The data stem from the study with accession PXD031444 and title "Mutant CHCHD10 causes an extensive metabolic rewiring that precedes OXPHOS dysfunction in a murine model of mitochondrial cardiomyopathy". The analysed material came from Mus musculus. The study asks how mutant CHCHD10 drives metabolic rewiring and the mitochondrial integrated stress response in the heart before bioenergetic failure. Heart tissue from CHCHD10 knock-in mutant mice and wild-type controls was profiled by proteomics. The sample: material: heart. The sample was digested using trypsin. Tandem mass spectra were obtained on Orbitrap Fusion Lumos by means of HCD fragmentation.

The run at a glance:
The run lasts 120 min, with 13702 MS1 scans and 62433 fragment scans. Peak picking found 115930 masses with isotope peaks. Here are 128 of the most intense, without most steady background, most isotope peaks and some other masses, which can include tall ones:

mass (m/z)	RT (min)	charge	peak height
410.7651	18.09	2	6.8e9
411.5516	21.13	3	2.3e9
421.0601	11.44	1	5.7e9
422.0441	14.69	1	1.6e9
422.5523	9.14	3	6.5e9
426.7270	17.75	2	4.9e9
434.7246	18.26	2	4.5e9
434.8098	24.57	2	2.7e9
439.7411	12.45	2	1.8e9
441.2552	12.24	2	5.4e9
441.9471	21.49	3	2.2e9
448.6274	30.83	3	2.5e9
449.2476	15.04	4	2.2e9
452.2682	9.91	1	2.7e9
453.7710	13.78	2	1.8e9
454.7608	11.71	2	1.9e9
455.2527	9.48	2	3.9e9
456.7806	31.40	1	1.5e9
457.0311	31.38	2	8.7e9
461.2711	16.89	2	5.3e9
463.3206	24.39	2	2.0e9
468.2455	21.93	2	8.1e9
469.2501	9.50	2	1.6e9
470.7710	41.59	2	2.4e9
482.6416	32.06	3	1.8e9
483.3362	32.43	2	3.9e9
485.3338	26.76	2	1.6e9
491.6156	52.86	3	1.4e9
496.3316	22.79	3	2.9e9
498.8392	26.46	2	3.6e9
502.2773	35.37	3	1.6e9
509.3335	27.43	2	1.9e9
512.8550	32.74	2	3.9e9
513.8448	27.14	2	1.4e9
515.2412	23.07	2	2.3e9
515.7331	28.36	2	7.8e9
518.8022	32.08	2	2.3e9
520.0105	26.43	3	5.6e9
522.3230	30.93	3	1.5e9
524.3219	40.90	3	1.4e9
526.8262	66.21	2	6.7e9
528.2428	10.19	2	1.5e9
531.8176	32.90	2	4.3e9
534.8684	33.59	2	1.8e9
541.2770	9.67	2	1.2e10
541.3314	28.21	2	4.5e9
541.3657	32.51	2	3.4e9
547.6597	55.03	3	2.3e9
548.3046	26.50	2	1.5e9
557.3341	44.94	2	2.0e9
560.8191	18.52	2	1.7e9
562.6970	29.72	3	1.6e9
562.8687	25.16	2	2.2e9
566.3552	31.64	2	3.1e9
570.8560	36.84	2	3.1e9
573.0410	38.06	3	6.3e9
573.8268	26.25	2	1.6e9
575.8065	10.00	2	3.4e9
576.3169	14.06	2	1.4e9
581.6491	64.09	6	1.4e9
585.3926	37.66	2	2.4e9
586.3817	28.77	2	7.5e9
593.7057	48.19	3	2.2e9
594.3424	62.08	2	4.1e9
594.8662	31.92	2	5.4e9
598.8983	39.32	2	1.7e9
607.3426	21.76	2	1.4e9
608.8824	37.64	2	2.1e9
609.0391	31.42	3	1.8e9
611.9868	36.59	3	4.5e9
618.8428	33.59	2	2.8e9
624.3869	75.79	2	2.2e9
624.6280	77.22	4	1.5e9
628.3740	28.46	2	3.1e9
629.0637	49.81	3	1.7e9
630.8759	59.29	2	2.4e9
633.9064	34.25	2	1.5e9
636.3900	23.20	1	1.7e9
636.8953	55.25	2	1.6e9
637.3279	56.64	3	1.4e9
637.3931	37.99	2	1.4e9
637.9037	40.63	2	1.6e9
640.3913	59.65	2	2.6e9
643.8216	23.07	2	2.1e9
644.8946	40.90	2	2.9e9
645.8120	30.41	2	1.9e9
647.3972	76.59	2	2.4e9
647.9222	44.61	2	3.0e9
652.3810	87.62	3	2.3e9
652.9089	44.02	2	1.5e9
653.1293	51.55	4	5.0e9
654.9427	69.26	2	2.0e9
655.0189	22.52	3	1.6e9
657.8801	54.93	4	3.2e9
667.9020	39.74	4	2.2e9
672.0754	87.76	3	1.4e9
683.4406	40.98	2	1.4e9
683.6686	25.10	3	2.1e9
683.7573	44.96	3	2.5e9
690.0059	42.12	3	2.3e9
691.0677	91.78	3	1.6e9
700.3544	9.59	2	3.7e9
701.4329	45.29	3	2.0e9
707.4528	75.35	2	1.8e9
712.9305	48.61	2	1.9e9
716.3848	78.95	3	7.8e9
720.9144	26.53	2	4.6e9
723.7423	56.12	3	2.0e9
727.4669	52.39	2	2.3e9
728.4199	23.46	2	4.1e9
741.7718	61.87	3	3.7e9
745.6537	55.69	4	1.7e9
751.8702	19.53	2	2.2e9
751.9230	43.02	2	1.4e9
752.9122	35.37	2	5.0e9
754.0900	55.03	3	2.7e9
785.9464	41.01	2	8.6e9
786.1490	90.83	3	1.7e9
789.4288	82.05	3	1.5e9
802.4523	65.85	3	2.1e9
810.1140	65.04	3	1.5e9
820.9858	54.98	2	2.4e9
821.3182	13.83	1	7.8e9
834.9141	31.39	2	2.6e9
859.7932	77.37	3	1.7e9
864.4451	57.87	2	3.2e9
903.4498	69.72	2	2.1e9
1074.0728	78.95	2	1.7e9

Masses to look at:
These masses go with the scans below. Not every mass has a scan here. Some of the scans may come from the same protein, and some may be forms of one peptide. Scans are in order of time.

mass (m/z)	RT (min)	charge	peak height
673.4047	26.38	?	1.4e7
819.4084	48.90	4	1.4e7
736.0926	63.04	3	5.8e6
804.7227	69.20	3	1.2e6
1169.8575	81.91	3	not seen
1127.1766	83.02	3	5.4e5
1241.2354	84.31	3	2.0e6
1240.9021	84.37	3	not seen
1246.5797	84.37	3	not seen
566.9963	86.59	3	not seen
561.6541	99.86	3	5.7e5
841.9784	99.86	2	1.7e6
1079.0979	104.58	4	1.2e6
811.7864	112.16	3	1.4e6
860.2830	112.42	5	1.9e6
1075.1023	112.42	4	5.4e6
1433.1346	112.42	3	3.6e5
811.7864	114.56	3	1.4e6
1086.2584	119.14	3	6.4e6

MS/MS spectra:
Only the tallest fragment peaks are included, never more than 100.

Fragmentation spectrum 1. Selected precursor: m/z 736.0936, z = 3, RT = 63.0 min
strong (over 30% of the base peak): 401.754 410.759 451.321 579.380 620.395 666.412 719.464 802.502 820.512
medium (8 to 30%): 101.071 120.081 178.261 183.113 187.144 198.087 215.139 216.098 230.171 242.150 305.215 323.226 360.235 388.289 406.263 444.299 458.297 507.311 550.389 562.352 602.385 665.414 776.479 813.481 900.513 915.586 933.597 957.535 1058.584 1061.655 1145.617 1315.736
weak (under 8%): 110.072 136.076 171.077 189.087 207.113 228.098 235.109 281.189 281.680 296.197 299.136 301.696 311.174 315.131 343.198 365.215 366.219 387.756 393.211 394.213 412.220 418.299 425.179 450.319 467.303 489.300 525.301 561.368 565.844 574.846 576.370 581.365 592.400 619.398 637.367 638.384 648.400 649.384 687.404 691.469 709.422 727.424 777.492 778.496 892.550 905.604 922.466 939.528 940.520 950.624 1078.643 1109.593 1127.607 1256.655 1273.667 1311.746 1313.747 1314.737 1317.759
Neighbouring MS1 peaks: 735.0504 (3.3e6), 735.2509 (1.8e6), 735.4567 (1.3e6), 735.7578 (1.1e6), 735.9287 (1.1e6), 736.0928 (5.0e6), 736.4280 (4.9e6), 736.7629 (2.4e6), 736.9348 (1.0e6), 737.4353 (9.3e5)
Match: [TMTpro]-TTLVTIQSTGSFSQK[TMTpro]
Reliability: 0.99
Fragment ions: 101.071 [imm. Q], 120.081 [imm. F], 171.077 [internal ST-18], 187.144 [internal TL-28], 189.087 [internal ST], 198.087 [internal QS-18], 207.113 [internal SF-28], 215.139 [internal TL], 216.098 [internal QS], 235.109 [internal SF], 242.150 [internal IQ], 281.680 [y2-17^2], 305.215 [whole tag], 343.198 [internal TIQ], 406.263 [b1], 451.321 [y1], 489.300 [b2-18], 507.311 [b2], 561.368 [y2-18], 562.352 [y2-17], 579.380 [y2], 592.400 [a3], 602.385 [b3-18], 620.395 [b3], 648.400 [y3-18], 649.384 [y3-17], 666.412 [y3], 691.469 [a4], 719.464 [b4], 802.502 [b5-18], 813.481 [y4], 820.512 [b5], 900.513 [y5], 905.604 [a6], 915.586 [b6-18], 933.597 [b6], 939.528 [y6-18], 957.535 [y6], 1058.584 [y7], 1061.655 [b7], 1127.607 [y8-18], 1145.617 [y8], 1256.655 [y9-17], 1273.667 [y9]

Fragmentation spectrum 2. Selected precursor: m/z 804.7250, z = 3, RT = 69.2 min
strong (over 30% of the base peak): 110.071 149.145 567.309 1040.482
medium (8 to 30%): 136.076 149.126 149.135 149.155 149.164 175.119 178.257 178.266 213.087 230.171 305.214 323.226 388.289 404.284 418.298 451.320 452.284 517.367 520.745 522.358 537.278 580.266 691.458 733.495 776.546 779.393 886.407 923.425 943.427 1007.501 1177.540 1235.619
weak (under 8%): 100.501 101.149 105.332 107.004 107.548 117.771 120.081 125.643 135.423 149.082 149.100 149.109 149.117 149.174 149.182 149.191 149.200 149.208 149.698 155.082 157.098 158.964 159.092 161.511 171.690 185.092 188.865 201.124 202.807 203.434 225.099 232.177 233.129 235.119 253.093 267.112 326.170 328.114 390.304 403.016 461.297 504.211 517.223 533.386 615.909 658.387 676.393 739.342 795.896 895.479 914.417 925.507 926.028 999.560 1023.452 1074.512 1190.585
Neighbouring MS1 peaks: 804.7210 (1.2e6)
Match: [TMTpro]-FDPDLDLDHPGFSDQAYR
Reliability: 0.99
Fragment ions: 110.071 [imm. H], 120.081 [imm. F], 136.076 [imm. Y], 155.082 [internal PG], 175.119 [y1], 185.092 [internal DP-28], 213.087 [internal DP], 225.099 [internal DH-28], 235.119 [internal HP], 253.093 [internal DH], 305.214 [whole tag], 326.170 [internal PDL], 328.114 [internal DPD], 452.284 [b1], 504.211 [internal PGFSD], 520.745 [y9^2], 537.278 [y4], 567.309 [b2], 580.266 [y10-18^2], 739.342 [y6], 779.393 [b4], 886.407 [y7], 914.417 [y16-18^2], 923.425 [y16^2], 943.427 [y8], 1007.501 [b6], 1023.452 [y9-17], 1040.482 [y9], 1177.540 [y10], 1235.619 [b8]

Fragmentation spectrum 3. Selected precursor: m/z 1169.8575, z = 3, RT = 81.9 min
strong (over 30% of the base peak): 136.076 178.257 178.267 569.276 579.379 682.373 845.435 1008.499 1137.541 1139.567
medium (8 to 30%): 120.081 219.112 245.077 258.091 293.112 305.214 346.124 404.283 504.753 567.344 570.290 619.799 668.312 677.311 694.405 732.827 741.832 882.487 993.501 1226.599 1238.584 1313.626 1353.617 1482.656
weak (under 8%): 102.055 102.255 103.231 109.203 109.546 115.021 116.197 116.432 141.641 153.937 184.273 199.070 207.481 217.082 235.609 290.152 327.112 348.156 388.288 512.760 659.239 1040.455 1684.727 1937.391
Match: [TMTpro]-VYDYYETDEMAFAEYSSPC[Carbamidomethyl]STDK[TMTpro]Q
Reliability: 0.90
Fragment ions: 102.055 [imm. E], 120.081 [imm. F], 136.076 [imm. Y], 199.070 [internal TD-18], 217.082 [internal TD], 219.112 [internal AF], 245.077 [internal DE], 258.091 [internal PC[Carbamidomethyl]], 290.152 [internal AFA], 293.112 [internal YE], 305.214 [whole tag], 346.124 [internal ETD], 348.156 [internal FAE], 404.283 [b1], 512.760 [y6-18^2], 567.344 [b2], 570.290 [y7^2], 579.379 [y2], 682.373 [b3], 694.405 [y3], 845.435 [b4], 882.487 [y5], 993.501 [internal PC[Carbamidomethyl]STDK[TMTpro]], 1008.499 [b5], 1137.541 [b6], 1139.567 [y7], 1226.599 [y8], 1238.584 [b7], 1313.626 [y9], 1353.617 [b8], 1482.656 [b9], 1684.727 [b11]

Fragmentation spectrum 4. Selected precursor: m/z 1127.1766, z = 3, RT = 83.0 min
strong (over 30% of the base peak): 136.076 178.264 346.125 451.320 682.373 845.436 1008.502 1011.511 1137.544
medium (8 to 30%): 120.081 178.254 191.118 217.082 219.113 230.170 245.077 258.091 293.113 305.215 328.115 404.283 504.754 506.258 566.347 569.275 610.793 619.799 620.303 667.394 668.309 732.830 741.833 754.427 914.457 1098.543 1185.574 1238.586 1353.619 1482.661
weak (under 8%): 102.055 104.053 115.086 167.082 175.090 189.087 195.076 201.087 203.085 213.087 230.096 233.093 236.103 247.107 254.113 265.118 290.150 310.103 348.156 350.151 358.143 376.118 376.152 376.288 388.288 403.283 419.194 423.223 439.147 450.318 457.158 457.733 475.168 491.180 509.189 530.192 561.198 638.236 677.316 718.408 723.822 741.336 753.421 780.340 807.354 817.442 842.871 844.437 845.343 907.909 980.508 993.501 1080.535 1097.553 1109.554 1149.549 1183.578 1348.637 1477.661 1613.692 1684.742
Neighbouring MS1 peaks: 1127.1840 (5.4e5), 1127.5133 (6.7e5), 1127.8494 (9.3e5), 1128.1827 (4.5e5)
Relative to scan 3, the neutral mass is about 128.04 Da lighter. Recurring here: that scan's b3, b4, b5, b6, b7, b8, b9 and b11. Moved by the same mass, divided by the ion's charge: that scan's y5 to 754.427 (y4 here), y7 to 1011.511 (y6 here), y7^2 to 506.258 (y6^2 here), y8 to 1098.543 (y7 here), y9 to 1185.574 (y8 here).
Match: [TMTpro]-VYDYYETDEMAFAEYSSPC[Carbamidomethyl]STDK[TMTpro]
Reliability: 0.99
Fragment ions: 102.055 [imm. E], 104.053 [imm. M], 120.081 [imm. F], 136.076 [imm. Y], 175.090 [internal MA-28], 189.087 [internal ST], 191.118 [internal AF-28], 201.087 [internal AE], 203.085 [internal MA], 217.082 [internal TD], 219.113 [internal AF], 230.096 [internal PC[Carbamidomethyl]-28], 245.077 [internal DE], 258.091 [internal PC[Carbamidomethyl]], 265.118 [internal YE-28], 290.150 [internal AFA], 293.113 [internal YE], 305.215 [whole tag], 328.115 [internal ETD-18], 346.125 [internal ETD], 348.156 [internal FAE], 350.151 [internal MAF], 376.118 [internal DEM], 376.288 [a1], 404.283 [b1], 419.194 [internal AFAE], 451.320 [y1], 457.733 [y5^2], 475.168 [internal ETDE], 506.258 [y6^2], 509.189 [internal YETD], 561.198 [internal PC[Carbamidomethyl]STD], 566.347 [y2], 667.394 [y3], 682.373 [b3], 754.427 [y4], 817.442 [a4], 845.436 [b4], 914.457 [y5], 980.508 [a5], 993.501 [y6-18], 1008.502 [b5], 1011.511 [y6], 1080.535 [y7-18], 1098.543 [y7], 1109.554 [a6], 1137.544 [b6], 1185.574 [y8], 1238.586 [b7], 1348.637 [y9], 1353.619 [b8], 1482.661 [b9], 1613.692 [b10], 1684.742 [b11]

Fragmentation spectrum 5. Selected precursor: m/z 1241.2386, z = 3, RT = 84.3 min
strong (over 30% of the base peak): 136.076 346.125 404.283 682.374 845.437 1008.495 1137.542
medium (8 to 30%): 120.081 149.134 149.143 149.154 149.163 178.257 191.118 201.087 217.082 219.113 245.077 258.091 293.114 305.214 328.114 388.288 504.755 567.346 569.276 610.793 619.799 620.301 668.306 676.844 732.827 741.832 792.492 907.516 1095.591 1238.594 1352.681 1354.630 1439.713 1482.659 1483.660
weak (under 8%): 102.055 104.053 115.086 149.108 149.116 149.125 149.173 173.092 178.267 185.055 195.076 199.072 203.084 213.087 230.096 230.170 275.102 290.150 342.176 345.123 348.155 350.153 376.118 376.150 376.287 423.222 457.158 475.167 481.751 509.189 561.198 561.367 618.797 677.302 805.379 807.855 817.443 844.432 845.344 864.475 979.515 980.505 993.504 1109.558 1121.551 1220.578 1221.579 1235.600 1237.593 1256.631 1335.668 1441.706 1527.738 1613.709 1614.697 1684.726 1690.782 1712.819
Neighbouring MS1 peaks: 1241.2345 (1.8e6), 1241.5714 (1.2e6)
Match: [TMTpro]-VYDYYETDEMAFAEYSSPC[Carbamidomethyl]STDK[TMTpro]QNV at M+1
Reliability: 0.99
Fragment ions: 102.055 [imm. E], 104.053 [imm. M], 120.081 [imm. F], 136.076 [imm. Y], 173.092 [internal AE-28], 191.118 [internal AF-28], 199.072 [internal TD-18], 201.087 [internal AE], 203.084 [internal MA], 217.082 [internal TD], 219.113 [internal AF], 230.096 [internal PC[Carbamidomethyl]-28], 245.077 [internal DE], 258.091 [internal PC[Carbamidomethyl]], 275.102 [internal YE-18], 290.150 [internal AFA], 293.114 [internal YE], 305.214 [whole tag], 328.114 [internal ETD-18], 342.176 [y3-18], 345.123 [internal SPC[Carbamidomethyl]], 346.125 [internal ETD], 348.155 [internal FAE], 350.153 [internal MAF], 376.118 [internal DEM], 376.287 [a1], 404.283 [b1], 475.167 [internal ETDE], 509.189 [internal YETD], 561.198 [internal PC[Carbamidomethyl]STD], 561.367 [internal K[TMTpro]Q], 567.346 [b2], 619.799 [y8-17^2], 620.301 [y8-17^2+i], 676.844 [y9^2], 682.374 [b3], 792.492 [y4], 817.443 [a4], 845.437 [b4], 907.516 [y5], 980.505 [a5], 993.504 [internal PC[Carbamidomethyl]STDK[TMTpro]], 1008.495 [b5], 1095.591 [y7], 1137.542 [b6], 1220.578 [b7-18], 1221.579 [b7-18+i], 1238.594 [b7], 1352.681 [y9], 1439.713 [y10], 1482.659 [b9], 1483.660 [b9+i], 1613.709 [b10], 1684.726 [b11]

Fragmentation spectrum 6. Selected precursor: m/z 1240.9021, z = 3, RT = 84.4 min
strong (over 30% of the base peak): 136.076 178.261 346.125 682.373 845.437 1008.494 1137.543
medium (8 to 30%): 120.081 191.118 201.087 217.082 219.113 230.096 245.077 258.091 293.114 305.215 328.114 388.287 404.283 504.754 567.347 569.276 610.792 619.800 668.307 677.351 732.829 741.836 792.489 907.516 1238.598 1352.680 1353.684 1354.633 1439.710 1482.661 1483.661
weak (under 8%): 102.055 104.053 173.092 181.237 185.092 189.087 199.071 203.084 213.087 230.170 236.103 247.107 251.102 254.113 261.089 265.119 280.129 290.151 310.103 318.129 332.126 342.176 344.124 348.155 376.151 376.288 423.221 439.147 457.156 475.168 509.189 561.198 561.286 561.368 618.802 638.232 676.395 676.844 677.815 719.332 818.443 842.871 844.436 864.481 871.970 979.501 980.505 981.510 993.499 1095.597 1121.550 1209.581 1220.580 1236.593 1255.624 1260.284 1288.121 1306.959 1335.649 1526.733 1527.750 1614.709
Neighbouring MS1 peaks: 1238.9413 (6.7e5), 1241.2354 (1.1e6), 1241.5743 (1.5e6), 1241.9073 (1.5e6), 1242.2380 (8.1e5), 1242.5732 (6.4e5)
Relative to scan 3, the neutral mass is about 213.13 Da heavier. Recurring here: scan 3's b1, b2, b3, b4, b5, b6, b7 and b9. Shifted by that mass, divided by the ion's charge: that scan's y5 to 1095.597 (y7 here), y7 to 1352.680 (y9 here), y7^2 to 676.844 (y9^2 here), y8 to 1439.710 (y10 here), y9 to 1526.733 (y11 here).
Match: [TMTpro]-VYDYYETDEMAFAEYSSPC[Carbamidomethyl]STDK[TMTpro]QNV
Reliability: 0.99
Fragment ions: 102.055 [imm. E], 104.053 [imm. M], 120.081 [imm. F], 136.076 [imm. Y], 173.092 [internal AE-28], 185.092 [internal SP], 189.087 [internal ST], 191.118 [internal AF-28], 199.071 [internal TD-18], 201.087 [internal AE], 203.084 [internal MA], 217.082 [internal TD], 219.113 [internal AF], 230.096 [internal PC[Carbamidomethyl]-28], 245.077 [internal DE], 251.102 [internal YS], 258.091 [internal PC[Carbamidomethyl]], 261.089 [internal EM], 265.119 [internal YE-28], 290.151 [internal AFA], 293.114 [internal YE], 305.215 [whole tag], 328.114 [internal ETD-18], 332.126 [internal EMA], 342.176 [y3-18], 346.125 [internal ETD], 348.155 [internal FAE], 376.288 [a1], 404.283 [b1], 475.168 [internal ETDE], 509.189 [internal YETD], 561.198 [internal PC[Carbamidomethyl]STD], 561.368 [internal K[TMTpro]Q], 567.347 [b2], 619.800 [y8-17^2], 676.395 [internal DK[TMTpro]Q], 676.844 [y9^2], 677.351 [y9^2+i], 682.373 [b3], 792.489 [y4], 845.437 [b4], 907.516 [y5], 980.505 [a5], 981.510 [a5+i], 993.499 [internal PC[Carbamidomethyl]STDK[TMTpro]], 1008.494 [b5], 1095.597 [y7], 1137.543 [b6], 1220.580 [b7-18], 1238.598 [b7], 1255.624 [y8], 1335.649 [y9-17], 1352.680 [y9], 1353.684 [y9+i], 1439.710 [y10], 1482.661 [b9], 1483.661 [b9+i], 1526.733 [y11]

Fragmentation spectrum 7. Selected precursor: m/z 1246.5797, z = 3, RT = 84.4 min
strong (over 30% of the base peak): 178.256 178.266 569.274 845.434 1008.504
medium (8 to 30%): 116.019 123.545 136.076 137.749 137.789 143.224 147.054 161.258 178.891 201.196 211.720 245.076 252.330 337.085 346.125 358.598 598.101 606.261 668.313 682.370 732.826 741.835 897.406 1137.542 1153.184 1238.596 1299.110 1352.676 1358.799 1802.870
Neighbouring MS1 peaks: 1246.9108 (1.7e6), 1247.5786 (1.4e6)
Match: [TMTpro]-VYDYYETDEM[Oxidation]AFAEYSSPC[Carbamidomethyl]STDK[TMTpro]QNV at M+1
Reliability: 0.60
Fragment ions: 136.076 [imm. Y], 346.125 [internal ETD], 682.370 [b3], 845.434 [b4], 1008.504 [b5], 1137.542 [b6], 1238.596 [b7], 1352.676 [y9]

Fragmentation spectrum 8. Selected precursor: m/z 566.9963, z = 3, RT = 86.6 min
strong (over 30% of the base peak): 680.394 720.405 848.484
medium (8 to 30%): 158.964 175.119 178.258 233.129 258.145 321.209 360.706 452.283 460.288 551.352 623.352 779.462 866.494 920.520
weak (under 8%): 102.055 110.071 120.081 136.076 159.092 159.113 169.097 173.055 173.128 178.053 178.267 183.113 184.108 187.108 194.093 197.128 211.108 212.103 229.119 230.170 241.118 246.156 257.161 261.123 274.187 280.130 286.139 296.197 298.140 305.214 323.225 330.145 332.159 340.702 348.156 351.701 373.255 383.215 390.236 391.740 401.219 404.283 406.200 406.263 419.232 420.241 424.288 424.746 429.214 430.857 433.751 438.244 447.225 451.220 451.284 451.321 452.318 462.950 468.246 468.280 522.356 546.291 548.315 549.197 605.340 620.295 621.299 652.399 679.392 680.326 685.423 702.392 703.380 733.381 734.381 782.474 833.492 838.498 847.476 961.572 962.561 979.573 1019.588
Match: [TMTpro]-FVEVSLPYSVVR
Reliability: 0.99
Fragment ions: 102.055 [imm. E], 120.081 [imm. F], 136.076 [imm. Y], 159.113 [internal VS-28], 169.097 [internal VS-18], 175.119 [y1], 187.108 [internal VS], 211.108 [internal VE-18], 229.119 [internal VE], 233.129 [internal PY-28], 257.161 [y2-17], 261.123 [internal PY], 274.187 [y2], 305.214 [whole tag], 330.145 [internal PYS-18], 348.156 [internal PYS], 351.701 [y6-18^2], 360.706 [y6^2], 373.255 [y3], 424.288 [a1], 447.225 [internal PYSV], 452.283 [b1], 460.288 [y4], 546.291 [internal PYSVV], 551.352 [b2], 605.340 [y5-18], 623.352 [y5], 652.399 [a3], 680.394 [b3], 702.392 [y6-18], 703.380 [y6-17], 720.405 [y6], 779.462 [b4], 833.492 [y7], 838.498 [a5], 848.484 [b5-18], 866.494 [b5], 920.520 [y8], 961.572 [b6-18], 979.573 [b6], 1019.588 [y9]

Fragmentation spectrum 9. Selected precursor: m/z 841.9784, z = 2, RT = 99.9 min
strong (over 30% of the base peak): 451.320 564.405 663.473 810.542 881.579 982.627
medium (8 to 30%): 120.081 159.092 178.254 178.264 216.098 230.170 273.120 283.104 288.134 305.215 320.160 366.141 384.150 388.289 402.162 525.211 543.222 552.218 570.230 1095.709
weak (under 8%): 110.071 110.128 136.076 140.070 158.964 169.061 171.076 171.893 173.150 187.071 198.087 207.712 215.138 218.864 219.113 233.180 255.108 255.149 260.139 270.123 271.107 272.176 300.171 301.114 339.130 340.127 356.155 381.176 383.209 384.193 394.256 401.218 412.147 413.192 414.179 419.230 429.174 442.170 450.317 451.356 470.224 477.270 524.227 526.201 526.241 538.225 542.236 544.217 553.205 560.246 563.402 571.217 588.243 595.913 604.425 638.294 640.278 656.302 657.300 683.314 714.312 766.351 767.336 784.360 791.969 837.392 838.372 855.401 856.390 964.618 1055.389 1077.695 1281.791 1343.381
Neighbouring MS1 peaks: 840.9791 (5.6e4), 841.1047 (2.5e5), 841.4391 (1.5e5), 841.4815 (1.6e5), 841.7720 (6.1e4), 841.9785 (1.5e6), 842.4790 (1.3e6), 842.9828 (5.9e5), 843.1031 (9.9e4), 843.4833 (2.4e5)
Match: EGNTWLTAFVLK[TMTpro]
Reliability: 0.99
Fragment ions: 120.081 [imm. F], 159.092 [imm. W], 169.061 [b2-18], 187.071 [b2], 198.087 [internal NT-18], 215.138 [internal LT], 216.098 [internal NT], 219.113 [internal AF], 260.139 [internal TW-28], 270.123 [internal TW-18], 272.176 [internal WL-28], 273.120 [a3], 283.104 [b3-18], 288.134 [internal TW], 300.171 [internal WL], 301.114 [b3], 305.215 [whole tag], 320.160 [internal TAF], 383.209 [internal TWL-18], 384.150 [b4-18], 401.218 [internal TWL], 402.162 [b4], 419.230 [internal TAFV], 451.320 [y1], 560.246 [a5], 564.405 [y2], 570.230 [b5-18], 571.217 [b5-17], 588.243 [b5], 663.473 [y3], 683.314 [b6-18], 784.360 [b7-18], 810.542 [y4], 855.401 [b8-18], 856.390 [b8-17], 881.579 [y5], 964.618 [y6-18], 982.627 [y6], 1077.695 [y7-18], 1095.709 [y7], 1281.791 [y8]

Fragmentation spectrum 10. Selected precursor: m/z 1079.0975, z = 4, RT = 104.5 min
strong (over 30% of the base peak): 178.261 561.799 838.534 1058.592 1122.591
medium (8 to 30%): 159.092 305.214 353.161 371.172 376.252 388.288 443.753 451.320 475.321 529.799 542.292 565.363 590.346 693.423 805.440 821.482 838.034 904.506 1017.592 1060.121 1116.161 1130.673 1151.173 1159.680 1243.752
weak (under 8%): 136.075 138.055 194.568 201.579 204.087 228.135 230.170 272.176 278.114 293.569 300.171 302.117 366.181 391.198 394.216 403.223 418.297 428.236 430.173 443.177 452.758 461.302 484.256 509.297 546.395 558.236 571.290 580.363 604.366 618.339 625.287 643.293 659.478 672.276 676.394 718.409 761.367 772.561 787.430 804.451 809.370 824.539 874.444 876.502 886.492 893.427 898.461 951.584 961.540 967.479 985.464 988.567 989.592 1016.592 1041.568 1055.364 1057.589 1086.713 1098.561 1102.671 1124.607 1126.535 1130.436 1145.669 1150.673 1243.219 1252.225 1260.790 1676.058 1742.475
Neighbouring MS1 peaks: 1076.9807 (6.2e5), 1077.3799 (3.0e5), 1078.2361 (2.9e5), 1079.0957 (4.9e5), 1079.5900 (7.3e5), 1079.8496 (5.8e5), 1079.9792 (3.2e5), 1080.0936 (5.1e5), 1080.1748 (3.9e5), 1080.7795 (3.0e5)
Match: [TMTpro]-AVDQSVLLLK[TMTpro]PESELSPSWIYNLPGM[Oxidation]QQNK[TMTpro]
Reliability: 0.98
Fragment ions: 136.075 [imm. Y], 159.092 [imm. W], 228.135 [internal NL], 272.176 [internal WI-28], 278.114 [internal YN], 300.171 [internal WI], 302.117 [internal PGM[Oxidation]], 305.214 [whole tag], 353.161 [internal PSW-18], 371.172 [internal PSW], 376.252 [b1], 391.198 [internal IYN], 430.173 [internal PGM[Oxidation]Q], 443.177 [internal PESE], 451.320 [y1], 475.321 [b2], 484.256 [internal PSWI], 529.799 [y7-64^2], 546.395 [internal LK[TMTpro]], 558.236 [internal PGM[Oxidation]QQ], 561.799 [y7^2], 565.363 [y2], 590.346 [b3], 618.339 [y8^2], 643.293 [internal PESELS], 659.478 [internal LLK[TMTpro]], 672.276 [internal PGM[Oxidation]QQN], 676.394 [y3-17], 693.423 [y3], 718.409 [b4], 761.367 [internal PSWIYN], 772.561 [internal LLLK[TMTpro]], 787.430 [b5-18], 804.451 [y4-17], 805.440 [b5], 821.482 [y4], 838.534 [b10^2], 886.492 [b6-18], 904.506 [b6], 951.584 [b12^2], 961.540 [y6-64], 989.592 [a7], 1017.592 [b7], 1058.592 [y7-64], 1116.161 [b15^2], 1122.591 [y7], 1130.673 [b8], 1150.673 [b16-18^2], 1151.173 [b16-17^2], 1159.680 [b16^2], 1243.219 [b18-17^2], 1243.752 [b9], 1676.058 [b10]

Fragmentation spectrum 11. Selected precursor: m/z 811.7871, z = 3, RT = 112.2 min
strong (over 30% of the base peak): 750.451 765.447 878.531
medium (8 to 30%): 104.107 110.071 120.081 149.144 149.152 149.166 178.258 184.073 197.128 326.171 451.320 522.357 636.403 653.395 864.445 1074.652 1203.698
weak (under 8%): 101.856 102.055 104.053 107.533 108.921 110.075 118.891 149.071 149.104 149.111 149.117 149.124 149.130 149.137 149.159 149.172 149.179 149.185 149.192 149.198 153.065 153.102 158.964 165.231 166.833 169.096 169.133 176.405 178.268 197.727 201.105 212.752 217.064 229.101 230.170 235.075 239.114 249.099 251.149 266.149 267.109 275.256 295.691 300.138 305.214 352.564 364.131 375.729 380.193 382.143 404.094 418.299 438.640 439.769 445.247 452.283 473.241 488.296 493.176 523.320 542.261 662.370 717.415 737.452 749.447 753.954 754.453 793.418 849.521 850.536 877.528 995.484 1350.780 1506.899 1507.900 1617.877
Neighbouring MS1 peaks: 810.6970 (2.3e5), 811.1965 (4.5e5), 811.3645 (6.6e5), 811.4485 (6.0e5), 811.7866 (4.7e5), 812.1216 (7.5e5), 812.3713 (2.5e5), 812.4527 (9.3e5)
Match: [TMTpro]-FALEIPVEFSM[Oxidation]VPMAK[TMTpro]
Reliability: 0.99
Fragment ions: 102.055 [imm. E], 104.053 [imm. M], 120.081 [imm. F], 169.133 [internal PV-28], 197.128 [internal PV], 201.105 [internal PM-28], 217.064 [internal SM[Oxidation]-18], 229.101 [internal PM], 235.075 [internal SM[Oxidation]], 300.138 [internal PMA], 305.214 [whole tag], 326.171 [internal PVE], 364.131 [internal FSM[Oxidation]-18], 375.729 [y4^2], 382.143 [internal FSM[Oxidation]], 451.320 [y1], 452.283 [b1], 473.241 [internal PVEF], 522.357 [y2], 523.320 [b2], 636.403 [b3], 653.395 [y3], 737.452 [a4], 750.451 [y4], 765.447 [b4], 849.521 [y5], 850.536 [a5], 878.531 [b5], 1074.652 [b7], 1203.698 [b8]
Likely co-fragmented peptide: [TMTpro]-IEDMAMLTFLHEPAVLYNLK[TMTpro]ER, charge 4, m/z 811.20; its peaks: 662.370 [b3], 864.445 [b5], 995.484 [b6], 1506.899 [y10]

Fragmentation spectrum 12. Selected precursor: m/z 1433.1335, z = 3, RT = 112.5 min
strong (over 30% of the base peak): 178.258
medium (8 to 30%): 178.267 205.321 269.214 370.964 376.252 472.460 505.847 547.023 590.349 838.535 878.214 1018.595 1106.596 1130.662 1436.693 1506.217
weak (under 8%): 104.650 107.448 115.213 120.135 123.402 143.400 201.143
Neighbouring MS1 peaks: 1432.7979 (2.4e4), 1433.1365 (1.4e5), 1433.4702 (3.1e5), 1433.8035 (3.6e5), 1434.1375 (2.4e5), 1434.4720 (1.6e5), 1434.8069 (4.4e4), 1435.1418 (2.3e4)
Relative to scan 10, the neutral mass is about 15.98 Da lighter. Recurring here: that scan's b1, b3 and b10^2. Moved by the same mass: that scan's y7 to 1106.596.
Match: [TMTpro]-AVDQSVLLLK[TMTpro]PESELSPSWIYNLPGMQQNK[TMTpro]
Reliability: 0.60
Fragment ions: 376.252 [b1], 590.349 [b3], 838.535 [b10^2], 1106.596 [y7]

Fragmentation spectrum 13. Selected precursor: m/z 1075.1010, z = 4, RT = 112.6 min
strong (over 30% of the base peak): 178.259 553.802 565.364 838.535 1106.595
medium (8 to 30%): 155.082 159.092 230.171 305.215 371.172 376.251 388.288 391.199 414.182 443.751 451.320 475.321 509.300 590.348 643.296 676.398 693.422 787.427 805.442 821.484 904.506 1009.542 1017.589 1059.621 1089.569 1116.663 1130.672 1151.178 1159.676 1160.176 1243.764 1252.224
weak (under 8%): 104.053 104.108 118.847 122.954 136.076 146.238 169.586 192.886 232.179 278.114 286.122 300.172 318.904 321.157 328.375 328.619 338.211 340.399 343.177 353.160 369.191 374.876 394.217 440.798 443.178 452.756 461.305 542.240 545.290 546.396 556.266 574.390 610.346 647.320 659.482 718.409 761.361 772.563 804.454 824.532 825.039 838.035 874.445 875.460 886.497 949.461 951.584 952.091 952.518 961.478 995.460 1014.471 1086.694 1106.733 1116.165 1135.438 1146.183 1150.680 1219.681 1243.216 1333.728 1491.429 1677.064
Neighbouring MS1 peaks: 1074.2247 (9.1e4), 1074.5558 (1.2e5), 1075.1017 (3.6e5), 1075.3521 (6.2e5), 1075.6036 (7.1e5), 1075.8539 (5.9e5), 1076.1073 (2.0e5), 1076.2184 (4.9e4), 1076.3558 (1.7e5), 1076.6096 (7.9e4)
Relative to scan 10, this peptide measures about 15.99 Da lighter. The peaks in common include that scan's b10^2, b12^2, b15^2, b16^2, y1, y2, y3 and y4. Moved by the same mass, divided by the ion's charge: scan 10's y7 to 1106.595, y7^2 to 553.802, y8^2 to 610.346.
Match: [TMTpro]-AVDQSVLLLK[TMTpro]PESELSPSWIYNLPGMQQNK[TMTpro]
Reliability: 0.99
Fragment ions: 104.053 [imm. M], 136.076 [imm. Y], 155.082 [internal PG], 159.092 [imm. W], 278.114 [internal YN], 286.122 [internal PGM], 300.172 [internal WI], 305.215 [whole tag], 353.160 [internal PSW-18], 371.172 [internal PSW], 376.251 [b1], 391.199 [internal IYN], 414.182 [internal PGMQ], 443.178 [internal PESE], 451.320 [y1], 475.321 [b2], 542.240 [internal PGMQQ], 545.290 [y7-17^2], 546.396 [internal LK[TMTpro]], 553.802 [y7^2], 556.266 [internal PESEL], 565.364 [y2], 590.348 [b3], 610.346 [y8^2], 643.296 [internal PESELS], 647.320 [internal PSWIY], 659.482 [internal LLK[TMTpro]], 676.398 [y3-17], 693.422 [y3], 718.409 [b4], 761.361 [internal PSWIYN], 772.563 [internal LLLK[TMTpro]], 787.427 [b5-18], 804.454 [y4-17], 805.442 [b5], 821.484 [y4], 838.535 [b10^2], 886.497 [b6-18], 904.506 [b6], 951.584 [b12^2], 952.091 [b12^2+i], 952.518 [y5], 1009.542 [y6], 1017.589 [b7], 1059.621 [b14^2], 1089.569 [y7-17], 1106.595 [y7], 1116.165 [b15^2], 1116.663 [b15^2+i], 1130.672 [b8], 1150.680 [b16-18^2], 1151.178 [b16-17^2], 1159.676 [b16^2], 1160.176 [b16^2+i], 1219.681 [y8], 1243.216 [b18-17^2], 1243.764 [b9], 1333.728 [y9]

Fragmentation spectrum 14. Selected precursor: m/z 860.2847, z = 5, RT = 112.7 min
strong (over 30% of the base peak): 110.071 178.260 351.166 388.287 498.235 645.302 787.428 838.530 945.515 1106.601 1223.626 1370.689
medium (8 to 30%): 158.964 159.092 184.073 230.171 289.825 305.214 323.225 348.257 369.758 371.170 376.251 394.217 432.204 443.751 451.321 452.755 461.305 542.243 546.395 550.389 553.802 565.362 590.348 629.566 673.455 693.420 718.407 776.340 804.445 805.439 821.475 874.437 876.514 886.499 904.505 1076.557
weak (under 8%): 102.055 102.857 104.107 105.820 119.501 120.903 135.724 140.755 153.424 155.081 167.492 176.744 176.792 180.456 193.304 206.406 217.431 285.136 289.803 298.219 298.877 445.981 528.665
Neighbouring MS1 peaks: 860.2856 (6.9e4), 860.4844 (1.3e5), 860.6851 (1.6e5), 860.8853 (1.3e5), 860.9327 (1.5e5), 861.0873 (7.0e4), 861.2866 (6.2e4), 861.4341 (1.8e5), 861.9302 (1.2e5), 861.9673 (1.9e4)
The same neutral mass as scan 13, at another charge and at about the same time. Recurring here: scan 13's b6, b10^2, y1, y2, y3, y4, y7 and y7^2.
Match: [TMTpro]-AVDQSVLLLK[TMTpro]PESELSPSWIYNLPGMQQNK[TMTpro]
Reliability: 0.90
Fragment ions: 102.055 [imm. E], 159.092 [imm. W], 305.214 [whole tag], 348.257 [a1], 371.170 [internal PSW], 376.251 [b1], 451.321 [y1], 542.243 [internal PGMQQ], 553.802 [y7^2], 565.362 [y2], 590.348 [b3], 693.420 [y3], 718.407 [b4], 787.428 [b5-18], 804.445 [y4-17], 805.439 [b5], 821.475 [y4], 838.530 [b10^2], 876.514 [a6], 886.499 [b6-18], 904.505 [b6], 1106.601 [y7]

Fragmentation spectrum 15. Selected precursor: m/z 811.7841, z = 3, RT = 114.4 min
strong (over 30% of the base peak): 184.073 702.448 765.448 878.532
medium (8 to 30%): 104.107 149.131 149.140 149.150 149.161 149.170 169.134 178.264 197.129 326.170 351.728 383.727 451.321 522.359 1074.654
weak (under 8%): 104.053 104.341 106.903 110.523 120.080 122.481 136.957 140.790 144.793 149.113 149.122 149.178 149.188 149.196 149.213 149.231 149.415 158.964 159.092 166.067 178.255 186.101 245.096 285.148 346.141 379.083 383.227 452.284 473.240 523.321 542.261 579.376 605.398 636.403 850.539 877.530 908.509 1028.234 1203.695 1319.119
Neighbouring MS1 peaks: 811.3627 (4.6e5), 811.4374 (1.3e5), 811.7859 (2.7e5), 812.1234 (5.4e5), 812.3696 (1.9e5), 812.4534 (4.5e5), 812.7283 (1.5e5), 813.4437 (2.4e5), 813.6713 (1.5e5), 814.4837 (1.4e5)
The same precursor as scan 11, but 2 min later. A modification may sit on another residue here, which would move the fragments between the two sites. Recurring here: that scan's b2, b3, b4, b5, b7, b8, y1 and y2.
Match: [TMTpro]-FALEIPVEFSMVPM[Oxidation]AK[TMTpro]
Reliability: 0.90
Alternative assignments: [TMTpro]-FALEIPVEFSM[Oxidation]VPMAK[TMTpro] (confidence 0.05)
These differ only in where the modification sits.
Fragment ions (first sequence): 104.053 [imm. M], 120.080 [imm. F], 326.170 [internal PVE], 351.728 [y4-64^2], 383.727 [y4^2], 451.321 [y1], 452.284 [b1], 473.240 [internal PVEF], 522.359 [y2], 523.321 [b2], 605.398 [y3-64], 636.403 [b3], 702.448 [y4-64], 765.448 [b4], 850.539 [a5], 878.532 [b5], 1074.654 [b7], 1203.695 [b8]

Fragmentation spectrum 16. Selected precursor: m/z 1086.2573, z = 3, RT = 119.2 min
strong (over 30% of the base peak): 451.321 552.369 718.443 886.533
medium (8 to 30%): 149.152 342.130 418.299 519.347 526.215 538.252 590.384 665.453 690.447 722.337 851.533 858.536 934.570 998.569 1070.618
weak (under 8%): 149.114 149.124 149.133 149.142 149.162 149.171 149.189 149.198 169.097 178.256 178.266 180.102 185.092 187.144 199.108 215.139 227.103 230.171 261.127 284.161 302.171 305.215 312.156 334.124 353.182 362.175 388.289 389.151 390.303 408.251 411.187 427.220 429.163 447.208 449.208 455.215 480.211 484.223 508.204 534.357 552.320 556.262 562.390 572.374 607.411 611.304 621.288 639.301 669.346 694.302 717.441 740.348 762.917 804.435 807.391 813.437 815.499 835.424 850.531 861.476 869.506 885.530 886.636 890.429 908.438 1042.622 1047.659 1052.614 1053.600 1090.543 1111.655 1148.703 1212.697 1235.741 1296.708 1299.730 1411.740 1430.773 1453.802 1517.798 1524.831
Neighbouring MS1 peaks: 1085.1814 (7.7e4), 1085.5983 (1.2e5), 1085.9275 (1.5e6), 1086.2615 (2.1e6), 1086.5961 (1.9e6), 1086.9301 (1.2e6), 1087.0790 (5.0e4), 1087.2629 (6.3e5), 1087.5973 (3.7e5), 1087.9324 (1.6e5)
Match: [TMTpro]-LTAQPAPSPEDLTLSMSTIM[Oxidation]WLTK[TMTpro] at M+1
Reliability: 0.99
Fragment ions: 169.097 [internal PA], 185.092 [internal PS], 187.144 [internal LT-28], 199.108 [internal PE-28], 215.139 [internal LT], 227.103 [internal PE], 261.127 [internal IM[Oxidation]], 284.161 [internal TLS-18], 302.171 [internal TLS], 305.215 [whole tag], 334.124 [internal M[Oxidation]W], 342.130 [internal PED], 353.182 [internal PAPS], 362.175 [internal TIM[Oxidation]], 390.303 [a1], 411.187 [internal PSPE], 418.299 [b1], 429.163 [internal SPED], 447.208 [internal IM[Oxidation]W], 449.208 [internal STIM[Oxidation]], 451.321 [y1], 455.215 [internal PEDL], 519.347 [b2], 526.215 [internal PSPED], 534.357 [y2-18], 552.369 [y2], 556.262 [internal PEDLT], 562.390 [a3], 572.374 [b3-18], 590.384 [b3], 639.301 [internal PSPEDL], 665.453 [y3], 669.346 [internal PEDLTL], 690.447 [a4], 718.443 [b4], 815.499 [b5], 851.533 [y4], 858.536 [a6], 869.506 [b6-17], 886.533 [b6], 934.570 [y5-64], 998.569 [y5], 1042.622 [a8], 1047.659 [y6-64], 1052.614 [b8-18], 1053.600 [b8-17], 1070.618 [b8], 1111.655 [y6], 1148.703 [y7-64], 1212.697 [y7], 1235.741 [y8-64], 1296.708 [b10], 1299.730 [y8], 1411.740 [b11], 1430.773 [y9], 1453.802 [y10-64], 1517.798 [y10], 1524.831 [b12]

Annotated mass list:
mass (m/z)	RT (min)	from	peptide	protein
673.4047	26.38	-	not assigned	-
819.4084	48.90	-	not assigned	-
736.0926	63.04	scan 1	[TMTpro]-TTLVTIQSTGSFSQK[TMTpro]	Mug1
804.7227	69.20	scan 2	[TMTpro]-FDPDLDLDHPGFSDQAYR	Th
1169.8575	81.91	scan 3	[TMTpro]-VYDYYETDEMAFAEYSSPC[Carbamidomethyl]STDK[TMTpro]Q	Mug1
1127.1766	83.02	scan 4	[TMTpro]-VYDYYETDEMAFAEYSSPC[Carbamidomethyl]STDK[TMTpro]	Mug1
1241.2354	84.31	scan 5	[TMTpro]-VYDYYETDEMAFAEYSSPC[Carbamidomethyl]STDK[TMTpro]QNV at M+1	Mug1
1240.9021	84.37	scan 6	[TMTpro]-VYDYYETDEMAFAEYSSPC[Carbamidomethyl]STDK[TMTpro]QNV	Mug1
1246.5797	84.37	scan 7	[TMTpro]-VYDYYETDEM[Oxidation]AFAEYSSPC[Carbamidomethyl]STDK[TMTpro]QNV at M+1 (uncertain)	Mug1, if the peptide is right
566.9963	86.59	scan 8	[TMTpro]-FVEVSLPYSVVR	Mug1 (or a close relative)
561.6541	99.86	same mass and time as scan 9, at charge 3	EGNTWLTAFVLK[TMTpro]	Mug1 (or a close relative)
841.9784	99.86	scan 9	EGNTWLTAFVLK[TMTpro]	Mug1 (or a close relative)
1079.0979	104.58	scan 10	[TMTpro]-AVDQSVLLLK[TMTpro]PESELSPSWIYNLPGM[Oxidation]QQNK[TMTpro]	Mug1
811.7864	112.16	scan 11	[TMTpro]-FALEIPVEFSM[Oxidation]VPMAK[TMTpro]	Mug1
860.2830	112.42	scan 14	[TMTpro]-AVDQSVLLLK[TMTpro]PESELSPSWIYNLPGMQQNK[TMTpro]	Mug1
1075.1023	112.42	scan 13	[TMTpro]-AVDQSVLLLK[TMTpro]PESELSPSWIYNLPGMQQNK[TMTpro]	Mug1
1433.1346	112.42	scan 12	[TMTpro]-AVDQSVLLLK[TMTpro]PESELSPSWIYNLPGMQQNK[TMTpro] (uncertain)	Mug1, if the peptide is right
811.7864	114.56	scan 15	[TMTpro]-FALEIPVEFSMVPM[Oxidation]AK[TMTpro] (site uncertain)	Mug1
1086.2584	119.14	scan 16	[TMTpro]-LTAQPAPSPEDLTLSMSTIM[Oxidation]WLTK[TMTpro] at M+1	Mug1

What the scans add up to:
- Scans 1, 3, 4, 5, 6, 8, 9, 10, 11, 13, 14, 15 and 16: 9 peptides of Murinoglobulin-1 (Mug1, P28665). These scans cover residues 516-531, 591-620, 795-806, 1038-1049, 1219-1242, 1277-1291 and 1451-1476 of its 1476 residues. 2 of the peptides could also come from a close relative. Scans 7 and 12 may belong here too.